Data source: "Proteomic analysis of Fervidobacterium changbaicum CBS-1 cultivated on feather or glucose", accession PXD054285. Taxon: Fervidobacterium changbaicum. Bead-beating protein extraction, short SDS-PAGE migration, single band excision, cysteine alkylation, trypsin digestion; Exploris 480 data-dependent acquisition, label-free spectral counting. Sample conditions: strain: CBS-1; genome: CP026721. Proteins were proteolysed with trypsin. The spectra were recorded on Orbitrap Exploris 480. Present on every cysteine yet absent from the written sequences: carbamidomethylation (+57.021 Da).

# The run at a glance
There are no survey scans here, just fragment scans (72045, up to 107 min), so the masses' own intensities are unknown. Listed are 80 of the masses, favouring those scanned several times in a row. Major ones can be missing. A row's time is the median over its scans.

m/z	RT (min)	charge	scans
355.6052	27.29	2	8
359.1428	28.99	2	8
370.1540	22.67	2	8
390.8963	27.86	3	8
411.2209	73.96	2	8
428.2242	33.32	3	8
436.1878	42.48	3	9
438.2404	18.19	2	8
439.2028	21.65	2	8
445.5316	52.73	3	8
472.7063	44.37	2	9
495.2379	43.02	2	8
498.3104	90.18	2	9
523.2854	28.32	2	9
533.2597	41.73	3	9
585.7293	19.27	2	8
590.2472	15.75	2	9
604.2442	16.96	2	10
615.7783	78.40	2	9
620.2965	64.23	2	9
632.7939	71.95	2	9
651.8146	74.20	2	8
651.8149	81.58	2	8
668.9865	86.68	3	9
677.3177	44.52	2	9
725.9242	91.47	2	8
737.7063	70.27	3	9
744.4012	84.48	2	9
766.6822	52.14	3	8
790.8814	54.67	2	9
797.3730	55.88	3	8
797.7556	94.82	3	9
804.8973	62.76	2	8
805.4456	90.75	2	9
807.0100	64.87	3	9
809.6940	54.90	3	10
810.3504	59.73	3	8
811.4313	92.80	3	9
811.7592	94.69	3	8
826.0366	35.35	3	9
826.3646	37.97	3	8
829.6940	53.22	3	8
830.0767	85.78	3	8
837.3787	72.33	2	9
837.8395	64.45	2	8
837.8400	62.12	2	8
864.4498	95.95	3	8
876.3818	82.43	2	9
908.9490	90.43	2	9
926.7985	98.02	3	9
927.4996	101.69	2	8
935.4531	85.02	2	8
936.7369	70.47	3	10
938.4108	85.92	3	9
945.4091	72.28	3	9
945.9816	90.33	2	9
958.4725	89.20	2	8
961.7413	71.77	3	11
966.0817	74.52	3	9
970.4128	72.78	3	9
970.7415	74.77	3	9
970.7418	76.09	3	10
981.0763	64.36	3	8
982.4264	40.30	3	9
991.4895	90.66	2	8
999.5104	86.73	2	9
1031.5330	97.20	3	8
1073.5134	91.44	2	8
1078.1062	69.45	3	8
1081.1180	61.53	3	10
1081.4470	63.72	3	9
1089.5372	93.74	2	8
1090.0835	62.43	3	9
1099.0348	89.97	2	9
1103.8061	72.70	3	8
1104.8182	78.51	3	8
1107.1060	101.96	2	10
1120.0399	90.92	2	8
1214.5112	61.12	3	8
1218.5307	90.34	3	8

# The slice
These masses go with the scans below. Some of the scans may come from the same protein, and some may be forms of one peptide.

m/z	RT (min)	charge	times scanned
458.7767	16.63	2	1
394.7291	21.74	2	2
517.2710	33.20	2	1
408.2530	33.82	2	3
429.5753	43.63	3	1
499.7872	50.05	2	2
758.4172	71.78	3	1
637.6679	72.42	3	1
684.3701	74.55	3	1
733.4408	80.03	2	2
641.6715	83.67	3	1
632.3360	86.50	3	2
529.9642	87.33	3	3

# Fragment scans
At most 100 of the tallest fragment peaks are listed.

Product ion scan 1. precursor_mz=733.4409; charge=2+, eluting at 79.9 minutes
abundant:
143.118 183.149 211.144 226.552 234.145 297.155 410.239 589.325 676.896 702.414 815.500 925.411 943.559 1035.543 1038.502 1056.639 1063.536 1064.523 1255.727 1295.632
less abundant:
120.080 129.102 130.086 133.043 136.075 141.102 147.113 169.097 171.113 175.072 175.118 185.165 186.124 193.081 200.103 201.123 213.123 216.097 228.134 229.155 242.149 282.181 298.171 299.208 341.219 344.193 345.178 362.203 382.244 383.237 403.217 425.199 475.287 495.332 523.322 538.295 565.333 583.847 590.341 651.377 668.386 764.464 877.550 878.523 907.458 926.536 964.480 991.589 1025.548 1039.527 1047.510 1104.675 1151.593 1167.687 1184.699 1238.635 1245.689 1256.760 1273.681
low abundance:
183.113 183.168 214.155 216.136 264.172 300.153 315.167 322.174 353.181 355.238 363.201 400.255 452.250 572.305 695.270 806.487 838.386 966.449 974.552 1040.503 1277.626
Peptide: LPAQLQLLNIQSK
Confidence in the match: 0.99
From: ABC transporter permease (CBS1_02375, A0ABX5QQS1)
Fragment ions:
129.102: y1-H2O
130.086: y1-NH3
141.102: internal PA-CO
147.113: y1
169.097: internal PA
183.149: a2
200.103: internal AQ
211.144: b2
214.155: internal QL-CO
216.097: internal QS
216.136: y2-H2O
228.134: internal LN
234.145: y2
242.149: internal QL
264.172: b3-H2O
282.181: b3
297.155: internal PAQ
341.219: internal LLN
344.193: y3-H2O
345.178: y3-NH3
362.203: y3
382.244: a4
410.239: b4
475.287: y4
495.332: a5
523.322: b5
538.295: internal PAQLQ
572.305: y5-NH3
583.847: y10-H2O++
589.325: y5
651.377: b6
668.386: y12-NH3++
676.896: y12++
702.414: y6
764.464: b7
815.500: y7
877.550: b8
926.536: y8-NH3
943.559: y8
991.589: b9
1056.639: y9
1104.675: b10
1184.699: y10
1255.727: y11

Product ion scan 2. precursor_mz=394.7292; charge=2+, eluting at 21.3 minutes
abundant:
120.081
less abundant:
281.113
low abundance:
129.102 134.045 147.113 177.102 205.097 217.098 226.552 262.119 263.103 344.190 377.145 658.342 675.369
Peptide: INTELAK
Confidence in the match: 0.90
From: ABC transporter permease (CBS1_02375, A0ABX5QQS1)
Fragment ions:
129.102: y1-H2O
147.113: y1
658.342: y6-NH3
675.369: y6

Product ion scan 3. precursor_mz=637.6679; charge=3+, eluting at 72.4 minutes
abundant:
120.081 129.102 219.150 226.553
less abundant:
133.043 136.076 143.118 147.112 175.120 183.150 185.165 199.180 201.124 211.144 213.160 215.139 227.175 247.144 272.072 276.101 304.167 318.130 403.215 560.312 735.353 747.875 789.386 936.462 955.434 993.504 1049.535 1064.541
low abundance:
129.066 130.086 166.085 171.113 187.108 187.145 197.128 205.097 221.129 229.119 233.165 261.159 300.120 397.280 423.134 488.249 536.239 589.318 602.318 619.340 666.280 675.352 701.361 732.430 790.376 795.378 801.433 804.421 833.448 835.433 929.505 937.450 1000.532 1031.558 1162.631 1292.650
Peptide: VFGITTDIANM(+15.99)ITDQKK
Confidence in the match: 0.99
From: ABC transporter permease (CBS1_02375, A0ABX5QQS1)
Fragment ions:
120.081: imm F
129.102: y1-H2O
130.086: y1-NH3
147.112: y1
219.150: a2
247.144: b2
300.120: internal TTD-H2O
304.167: b3
318.130: internal TTD
488.249: y8-H2O++
589.318: y10++
602.318: y5-NH3
619.340: b6
732.430: y6
747.875: y13++
804.421: y14++
929.505: y8-CH4SO
993.504: y8
1064.541: y9
1292.650: b12

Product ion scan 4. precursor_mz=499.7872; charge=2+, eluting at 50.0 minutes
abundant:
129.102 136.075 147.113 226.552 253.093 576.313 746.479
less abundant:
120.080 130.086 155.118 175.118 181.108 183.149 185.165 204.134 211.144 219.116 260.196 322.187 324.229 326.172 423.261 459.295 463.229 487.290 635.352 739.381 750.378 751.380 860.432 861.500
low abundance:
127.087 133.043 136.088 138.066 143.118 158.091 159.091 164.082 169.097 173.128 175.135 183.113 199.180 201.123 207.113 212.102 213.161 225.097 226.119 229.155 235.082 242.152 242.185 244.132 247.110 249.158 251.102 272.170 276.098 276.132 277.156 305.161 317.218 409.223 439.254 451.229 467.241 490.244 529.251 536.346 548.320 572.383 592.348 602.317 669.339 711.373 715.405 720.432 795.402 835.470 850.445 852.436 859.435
Peptide: HDPLLYLK
Confidence in the match: 0.99
From: ABC transporter permease (CBS1_02375, A0ABX5QQS1)
Fragment ions:
129.102: y1-H2O
130.086: y1-NH3
136.075: imm Y
147.113: y1
183.149: internal PL-CO
211.144: internal PL
225.097: a2
235.082: b2-H2O
242.185: y2-H2O
249.158: internal LY-CO
253.093: b2
260.196: y2
277.156: internal LY
324.229: internal PLL
326.172: internal DPL
423.261: y3
439.254: internal DPLL
463.229: b4
487.290: internal PLLY
536.346: y4
548.320: a5
576.313: b5
739.381: b6
746.479: y6
861.500: y7

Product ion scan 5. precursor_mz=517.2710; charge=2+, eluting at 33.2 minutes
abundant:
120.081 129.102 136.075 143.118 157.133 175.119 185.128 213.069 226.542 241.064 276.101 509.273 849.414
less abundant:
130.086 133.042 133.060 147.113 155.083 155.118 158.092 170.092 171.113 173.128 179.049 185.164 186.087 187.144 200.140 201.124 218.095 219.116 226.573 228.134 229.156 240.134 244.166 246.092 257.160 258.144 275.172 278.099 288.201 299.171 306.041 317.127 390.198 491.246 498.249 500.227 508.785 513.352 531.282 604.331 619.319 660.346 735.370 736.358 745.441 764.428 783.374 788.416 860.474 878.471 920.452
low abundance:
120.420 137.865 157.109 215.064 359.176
Peptide: IANMITDQK
Confidence in the match: 0.99
From: ABC transporter permease (CBS1_02375, A0ABX5QQS1)
Fragment ions:
129.102: y1-H2O
130.086: y1-NH3
147.113: y1
157.133: a2
185.128: b2
257.160: y2-H2O
258.144: y2-NH3
275.172: y2
299.171: b3
317.127: internal ANM
359.176: internal NMI
390.198: y3
491.246: y4
604.331: y5
735.370: y6
849.414: y7
920.452: y8

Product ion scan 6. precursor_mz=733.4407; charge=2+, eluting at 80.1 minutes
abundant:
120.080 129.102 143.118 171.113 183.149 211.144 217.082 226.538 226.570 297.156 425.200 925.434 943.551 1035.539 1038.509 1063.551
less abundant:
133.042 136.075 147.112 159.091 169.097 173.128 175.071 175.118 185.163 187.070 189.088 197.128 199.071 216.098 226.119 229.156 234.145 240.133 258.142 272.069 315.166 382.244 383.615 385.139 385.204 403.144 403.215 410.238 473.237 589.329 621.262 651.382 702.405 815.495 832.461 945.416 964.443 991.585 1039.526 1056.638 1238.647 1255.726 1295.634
Same precursor as scan 1 and at about the same time. Recurring here: scan 1's y1, y2, y5, y6, y7, y8, y9 and y11.
Peptide: LPAQLQLLNIQSK
Confidence in the match: 0.99
From: ABC transporter permease (CBS1_02375, A0ABX5QQS1)
Fragment ions:
129.102: y1-H2O
147.112: y1
183.149: a2
211.144: b2
234.145: y2
297.156: internal PAQ
382.244: a4
410.238: b4
589.329: y5
651.382: b6
702.405: y6
815.495: y7
943.551: y8
991.585: b9
1056.638: y9
1255.726: y11

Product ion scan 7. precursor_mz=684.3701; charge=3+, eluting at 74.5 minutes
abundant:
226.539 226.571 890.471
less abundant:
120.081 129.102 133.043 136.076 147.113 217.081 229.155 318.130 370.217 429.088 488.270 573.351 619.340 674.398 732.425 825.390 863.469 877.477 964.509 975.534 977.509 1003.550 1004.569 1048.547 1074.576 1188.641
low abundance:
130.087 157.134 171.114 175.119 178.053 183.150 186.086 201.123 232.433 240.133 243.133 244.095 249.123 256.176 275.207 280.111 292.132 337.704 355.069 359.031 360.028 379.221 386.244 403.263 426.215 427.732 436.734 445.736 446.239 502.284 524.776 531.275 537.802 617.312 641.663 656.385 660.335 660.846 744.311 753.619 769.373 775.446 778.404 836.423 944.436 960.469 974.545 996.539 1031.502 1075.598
Peptide: RVFGITTDIANMITDQKK
Confidence in the match: 0.99
From: ABC transporter permease (CBS1_02375, A0ABX5QQS1)
Fragment ions:
120.081: b2-NH3++
129.102: y1-H2O
130.087: y1-NH3
147.113: y1
171.114: internal GI
186.086: internal AN
217.081: internal TD
244.095: internal DQ
256.176: b2
275.207: y2
318.130: internal TTD
337.704: b6++
379.221: b7-H2O++
386.244: y3-NH3
403.263: y3
436.734: b8-H2O++
445.736: b8++
446.239: b8++ isotope
502.284: b9++
524.776: y9++
537.802: b10++
573.351: b5
619.340: y5
656.385: b6-H2O
660.335: b12++
674.398: b6
732.425: y6
775.446: b7
863.469: y7
890.471: b8
960.469: y8-NH3
977.509: y8
1003.550: b9
1031.502: y9-NH3
1048.547: y9
1074.576: b10
1188.641: b11

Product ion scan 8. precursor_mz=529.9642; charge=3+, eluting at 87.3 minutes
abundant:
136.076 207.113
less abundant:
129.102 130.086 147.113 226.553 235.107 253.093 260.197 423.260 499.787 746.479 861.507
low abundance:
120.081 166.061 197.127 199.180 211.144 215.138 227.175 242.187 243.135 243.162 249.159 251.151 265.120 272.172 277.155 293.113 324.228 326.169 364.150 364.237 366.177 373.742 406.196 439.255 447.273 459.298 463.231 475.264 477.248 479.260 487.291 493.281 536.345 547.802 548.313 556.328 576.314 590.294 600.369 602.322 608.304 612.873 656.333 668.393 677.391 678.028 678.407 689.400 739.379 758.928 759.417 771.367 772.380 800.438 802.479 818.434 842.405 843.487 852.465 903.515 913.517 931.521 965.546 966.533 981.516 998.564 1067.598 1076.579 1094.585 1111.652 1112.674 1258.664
Against scan 4, the neutral mass is about 589.31 Da heavier. Recurring here: scan 4's y1, y2, y3, y4, y6 and y7. Shifted by that mass: scan 4's b2 to 842.405 (b7 here).
Peptide: AYELLHDPLLYLK
Confidence in the match: 0.99
From: ABC transporter permease (CBS1_02375, A0ABX5QQS1)
Fragment ions:
129.102: y1-H2O
130.086: y1-NH3
136.076: imm Y
147.113: y1
199.180: internal LL-CO
207.113: a2
211.144: internal PL
215.138: internal EL-CO
227.175: internal LL
235.107: b2
242.187: y2-H2O
243.135: internal EL
249.159: internal LY-CO
251.151: internal LH
253.093: internal HD
260.197: y2
265.120: internal YE-CO
277.155: internal LY
293.113: internal YE
324.228: internal PLL
326.169: internal DPL
364.150: b3
364.237: internal LLH
366.177: internal LHD
373.742: y6++
406.196: internal YEL
423.260: y3
439.255: internal DPLL
463.231: internal LHDP
479.260: internal LLHD
487.291: internal PLLY
499.787: y8++
536.345: y4
556.328: y9++
612.873: y10++
668.393: y11-H2O++
677.391: y11++
746.479: y6
758.928: y12++
842.405: b7
861.507: y7
998.564: y8
1111.652: y9

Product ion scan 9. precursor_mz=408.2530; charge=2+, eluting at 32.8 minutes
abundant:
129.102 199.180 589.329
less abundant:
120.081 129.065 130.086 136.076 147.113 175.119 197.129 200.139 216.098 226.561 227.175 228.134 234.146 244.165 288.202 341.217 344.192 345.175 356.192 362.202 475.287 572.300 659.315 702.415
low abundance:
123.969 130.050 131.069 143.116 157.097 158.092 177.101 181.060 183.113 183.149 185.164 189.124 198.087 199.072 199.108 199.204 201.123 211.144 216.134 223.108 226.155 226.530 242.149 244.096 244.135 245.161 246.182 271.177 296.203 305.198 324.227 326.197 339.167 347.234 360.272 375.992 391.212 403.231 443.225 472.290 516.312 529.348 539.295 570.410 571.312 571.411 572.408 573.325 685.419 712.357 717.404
Relative to scan 6, the neutral mass is about 650.38 Da lighter. The peaks in common include scan 6's y1, y2, y5 and y6. Moved by the same mass: scan 6's b9 to 341.217 (b3 here).
Peptide: LLNIQSK
Confidence in the match: 0.99
From: ABC transporter permease (CBS1_02375, A0ABX5QQS1)
Fragment ions:
129.102: y1-H2O
130.086: y1-NH3
147.113: y1
198.087: internal QS-H2O
199.180: a2
200.139: internal LN-CO
216.098: internal QS
216.134: y2-H2O
227.175: b2
228.134: internal LN
234.146: y2
242.149: internal IQ
341.217: b3
344.192: y3-H2O
345.175: y3-NH3
356.192: internal NIQ
362.202: y3
443.225: internal NIQS
475.287: y4
572.300: y5-NH3
589.329: y5
702.415: y6

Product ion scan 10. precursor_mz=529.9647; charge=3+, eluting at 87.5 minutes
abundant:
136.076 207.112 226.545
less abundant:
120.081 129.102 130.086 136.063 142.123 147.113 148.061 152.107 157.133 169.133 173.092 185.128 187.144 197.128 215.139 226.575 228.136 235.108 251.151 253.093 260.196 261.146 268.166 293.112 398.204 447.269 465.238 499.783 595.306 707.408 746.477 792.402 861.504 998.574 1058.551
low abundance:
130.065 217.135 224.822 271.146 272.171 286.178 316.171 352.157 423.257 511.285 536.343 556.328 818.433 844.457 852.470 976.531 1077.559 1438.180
Same precursor as scan 8 and at about the same time. Shared peaks include that scan's y2, y3, y4, y6, y7, y8, y8++ and y9++.
Peptide: AYELLHDPLLYLK
Confidence in the match: 0.99
From: ABC transporter permease (CBS1_02375, A0ABX5QQS1)
Fragment ions:
129.102: y1-H2O
130.086: y1-NH3
136.076: imm Y
147.113: y1
207.112: a2
235.108: b2
260.196: y2
423.257: y3
499.783: y8++
536.343: y4
556.328: y9++
746.477: y6
861.504: y7
998.574: y8

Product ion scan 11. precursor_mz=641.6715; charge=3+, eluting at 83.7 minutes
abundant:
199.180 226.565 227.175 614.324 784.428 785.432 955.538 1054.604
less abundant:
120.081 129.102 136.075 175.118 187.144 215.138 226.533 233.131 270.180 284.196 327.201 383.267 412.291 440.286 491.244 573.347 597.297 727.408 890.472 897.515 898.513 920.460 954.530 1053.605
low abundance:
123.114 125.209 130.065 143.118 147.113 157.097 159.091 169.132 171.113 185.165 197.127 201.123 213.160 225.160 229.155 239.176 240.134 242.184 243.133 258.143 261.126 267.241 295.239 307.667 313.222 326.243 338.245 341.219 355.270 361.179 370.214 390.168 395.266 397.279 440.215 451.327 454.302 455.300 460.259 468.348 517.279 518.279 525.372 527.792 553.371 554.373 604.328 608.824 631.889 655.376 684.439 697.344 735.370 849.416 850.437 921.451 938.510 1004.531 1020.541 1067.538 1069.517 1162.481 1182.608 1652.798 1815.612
Relative to scan 7, the neutral mass is about 128.10 Da lighter. Recurring here: scan 7's b5, b8 and y1. Shifted by that mass: that scan's y5 to 491.244 (y4 here), y6 to 604.328 (y5 here), y7 to 735.370 (y6 here), y8 to 849.416 (y7 here), y9 to 920.460 (y8 here).
Peptide: RVFGITTDIANMITDQK
Confidence in the match: 0.90
From: ABC transporter permease (CBS1_02375, A0ABX5QQS1)
Fragment ions:
120.081: b2-NH3++
129.102: y1-H2O
147.113: y1
258.143: y2-NH3
460.259: b4
491.244: y4
517.279: y9++
573.347: b5
604.328: y5
735.370: y6
849.416: y7
890.472: b8
920.460: y8
Apparently also in the isolation window: LIVGLGIPGVGER (2+), giving y1 175.118, b2 227.175, b3 326.243, b4 383.267, b6 553.371, y6 614.324, y7 727.408, y8 784.428, y9 897.515, y10 954.530, y11 1053.605

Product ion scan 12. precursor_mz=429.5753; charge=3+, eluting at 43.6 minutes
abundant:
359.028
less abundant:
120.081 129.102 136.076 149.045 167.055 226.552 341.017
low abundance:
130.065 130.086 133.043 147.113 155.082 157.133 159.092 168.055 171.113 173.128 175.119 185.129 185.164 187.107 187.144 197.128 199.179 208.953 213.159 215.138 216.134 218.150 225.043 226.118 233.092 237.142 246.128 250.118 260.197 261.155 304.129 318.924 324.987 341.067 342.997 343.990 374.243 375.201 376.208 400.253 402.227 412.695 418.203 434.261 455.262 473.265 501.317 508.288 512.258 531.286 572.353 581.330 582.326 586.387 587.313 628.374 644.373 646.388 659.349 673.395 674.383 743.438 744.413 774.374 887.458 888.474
Peptide: IASKLDWPGTAK
Confidence in the match: 0.90
From: ABC transporter permease (CBS1_02375, A0ABX5QQS1)
Fragment ions:
129.102: y1-H2O
130.086: y1-NH3
147.113: y1
157.133: a2
159.092: imm W
185.129: b2
218.150: y2
237.142: y5++
400.253: b4
455.262: y5-H2O
473.265: y5
508.288: y9++
587.313: y11++
628.374: b6
659.349: y6
774.374: y7
887.458: y8

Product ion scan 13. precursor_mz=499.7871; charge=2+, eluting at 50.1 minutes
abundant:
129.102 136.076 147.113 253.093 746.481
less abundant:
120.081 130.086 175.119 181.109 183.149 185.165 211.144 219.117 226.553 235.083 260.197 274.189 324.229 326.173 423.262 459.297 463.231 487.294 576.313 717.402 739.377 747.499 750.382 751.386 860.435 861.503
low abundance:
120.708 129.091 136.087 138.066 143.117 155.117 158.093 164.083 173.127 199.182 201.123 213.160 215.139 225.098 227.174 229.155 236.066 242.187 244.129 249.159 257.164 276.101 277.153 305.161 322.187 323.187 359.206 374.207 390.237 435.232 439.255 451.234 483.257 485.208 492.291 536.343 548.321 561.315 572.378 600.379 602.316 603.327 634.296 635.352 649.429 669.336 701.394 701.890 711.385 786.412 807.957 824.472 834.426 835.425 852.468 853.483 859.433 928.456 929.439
The same precursor as scan 4 and at about the same time. Recurring here: scan 4's b5, b6, y1, y2, y3, y4, y6 and y7.
Peptide: HDPLLYLK
Confidence in the match: 0.99
From: ABC transporter permease (CBS1_02375, A0ABX5QQS1)
Fragment ions:
129.102: y1-H2O
130.086: y1-NH3
136.076: imm Y
147.113: y1
183.149: internal PL-CO
199.182: internal LL-CO
211.144: internal PL
225.098: a2
227.174: internal LL
235.083: b2-H2O
242.187: y2-H2O
249.159: internal LY-CO
253.093: b2
260.197: y2
277.153: internal LY
324.229: internal PLL
326.173: internal DPL
390.237: internal LLY
423.262: y3
439.255: internal DPLL
463.231: b4
487.294: internal PLLY
536.343: y4
548.321: a5
576.313: b5
600.379: internal PLLYL
649.429: y5
711.385: a6
739.377: b6
746.481: y6
824.472: a7
852.468: b7
861.503: y7

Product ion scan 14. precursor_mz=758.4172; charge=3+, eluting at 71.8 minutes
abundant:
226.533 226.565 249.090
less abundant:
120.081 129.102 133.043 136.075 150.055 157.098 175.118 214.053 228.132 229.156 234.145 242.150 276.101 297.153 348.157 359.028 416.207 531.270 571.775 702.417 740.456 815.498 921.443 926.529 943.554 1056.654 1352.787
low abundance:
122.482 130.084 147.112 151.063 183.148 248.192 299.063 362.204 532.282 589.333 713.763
Compared with scan 1, the neutral mass is about 807.36 Da heavier. Shared peaks include that scan's y1, y2, y3, y5, y6, y7, y8 and y9.
Peptide: TM(+15.99)VANM(+15.99)KLPAQLQLLNIQSK
Confidence in the match: 0.99
From: ABC transporter permease (CBS1_02375, A0ABX5QQS1)
Fragment ions:
129.102: y1-H2O
130.084: y1-NH3
147.112: y1
234.145: y2
249.090: b2
297.153: internal PAQ
348.157: b3
362.204: y3
589.333: y5
702.417: y6
815.498: y7
921.443: b8
926.529: y8-NH3
943.554: y8
1056.654: y9
1352.787: y12

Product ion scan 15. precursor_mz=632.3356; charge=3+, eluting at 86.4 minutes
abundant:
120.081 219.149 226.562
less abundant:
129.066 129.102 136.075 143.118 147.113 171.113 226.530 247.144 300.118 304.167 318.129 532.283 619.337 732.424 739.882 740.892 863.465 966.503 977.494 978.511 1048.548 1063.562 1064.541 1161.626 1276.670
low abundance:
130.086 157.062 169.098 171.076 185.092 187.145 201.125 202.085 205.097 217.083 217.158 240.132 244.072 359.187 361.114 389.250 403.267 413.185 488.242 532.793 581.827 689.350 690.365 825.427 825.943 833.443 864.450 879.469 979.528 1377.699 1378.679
Relative to scan 3, the neutral mass is about 16.00 Da lighter. Recurring here: that scan's b2, b3, b6, y1 and y6. Moved by the same mass, divided by the ion's charge: that scan's b12 to 1276.670, y8 to 977.494, y9 to 1048.548, y13++ to 739.882.
Peptide: VFGITTDIANMITDQKK
Confidence in the match: 0.99
From: ABC transporter permease (CBS1_02375, A0ABX5QQS1)
Fragment ions:
120.081: imm F
129.102: y1-H2O
130.086: y1-NH3
143.118: internal GI-CO
147.113: y1
171.113: internal GI
205.097: internal FG
217.083: internal TD
219.149: a2
247.144: b2
300.118: internal TTD-H2O
304.167: b3
318.129: internal TTD
403.267: y3
619.337: b6
689.350: y12++
732.424: y6
739.882: y13++
863.465: y7
977.494: y8
1048.548: y9
1161.626: y10
1276.670: b12
1377.699: b13

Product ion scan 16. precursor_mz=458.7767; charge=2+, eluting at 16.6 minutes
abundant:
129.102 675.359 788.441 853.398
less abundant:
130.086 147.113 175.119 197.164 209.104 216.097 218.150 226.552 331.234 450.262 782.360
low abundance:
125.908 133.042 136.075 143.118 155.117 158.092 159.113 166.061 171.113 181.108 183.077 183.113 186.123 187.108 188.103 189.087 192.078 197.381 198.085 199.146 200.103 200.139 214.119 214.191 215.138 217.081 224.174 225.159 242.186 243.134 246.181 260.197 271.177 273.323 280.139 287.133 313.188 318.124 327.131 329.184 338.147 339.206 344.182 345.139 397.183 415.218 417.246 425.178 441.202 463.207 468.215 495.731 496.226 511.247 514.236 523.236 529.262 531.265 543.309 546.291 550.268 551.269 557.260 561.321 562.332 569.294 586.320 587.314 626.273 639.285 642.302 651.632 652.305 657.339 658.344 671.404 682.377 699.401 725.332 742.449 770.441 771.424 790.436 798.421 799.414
Peptide: KINTELAK
Confidence in the match: 0.99
From: ABC transporter permease (CBS1_02375, A0ABX5QQS1)
Fragment ions:
129.102: y1-H2O
130.086: y1-NH3
147.113: y1
200.139: y2-H2O
214.191: a2
218.150: y2
224.174: b2-H2O
225.159: b2-NH3
242.186: b2
327.131: internal NTE-H2O
329.184: y6-H2O++
331.234: y3
339.206: b3-NH3
344.182: internal TEL
345.139: internal NTE
415.218: internal TELA
450.262: precursor-NH3++
543.309: y5-H2O
561.321: y5
569.294: b5-NH3
586.320: b5
658.344: y6-NH3
671.404: a6
675.359: y6
682.377: b6-NH3
699.401: b6
742.449: a7
770.441: b7
771.424: y7-NH3
788.441: y7

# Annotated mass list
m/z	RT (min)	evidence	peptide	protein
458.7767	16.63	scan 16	KINTELAK	ABC transporter permease (A0ABX5QQS1)
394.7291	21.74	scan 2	INTELAK	ABC transporter permease (A0ABX5QQS1)
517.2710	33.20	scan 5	IANMITDQK	ABC transporter permease (A0ABX5QQS1)
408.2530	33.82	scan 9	LLNIQSK	ABC transporter permease (A0ABX5QQS1)
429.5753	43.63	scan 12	IASKLDWPGTAK	ABC transporter permease (A0ABX5QQS1)
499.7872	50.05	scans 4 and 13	HDPLLYLK	ABC transporter permease (A0ABX5QQS1)
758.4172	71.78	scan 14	TM(+15.99)VANM(+15.99)KLPAQLQLLNIQSK	ABC transporter permease (A0ABX5QQS1)
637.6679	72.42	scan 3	VFGITTDIANM(+15.99)ITDQKK	ABC transporter permease (A0ABX5QQS1)
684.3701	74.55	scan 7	RVFGITTDIANMITDQKK	ABC transporter permease (A0ABX5QQS1)
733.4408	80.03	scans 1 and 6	LPAQLQLLNIQSK	ABC transporter permease (A0ABX5QQS1)
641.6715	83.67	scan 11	RVFGITTDIANMITDQK	ABC transporter permease (A0ABX5QQS1)
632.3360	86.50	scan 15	VFGITTDIANMITDQKK	ABC transporter permease (A0ABX5QQS1)
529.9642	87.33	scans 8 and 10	AYELLHDPLLYLK	ABC transporter permease (A0ABX5QQS1)

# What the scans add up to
- Scans 1, 2, 3, 4, 5, 6, 7, 8, 9, 10, 11, 12, 13, 14, 15 and 16: 12 peptides of ABC transporter permease (CBS1_02375, A0ABX5QQS1). These scans cover residues 386-406, 419-456 and 463-474 of its 803 residues.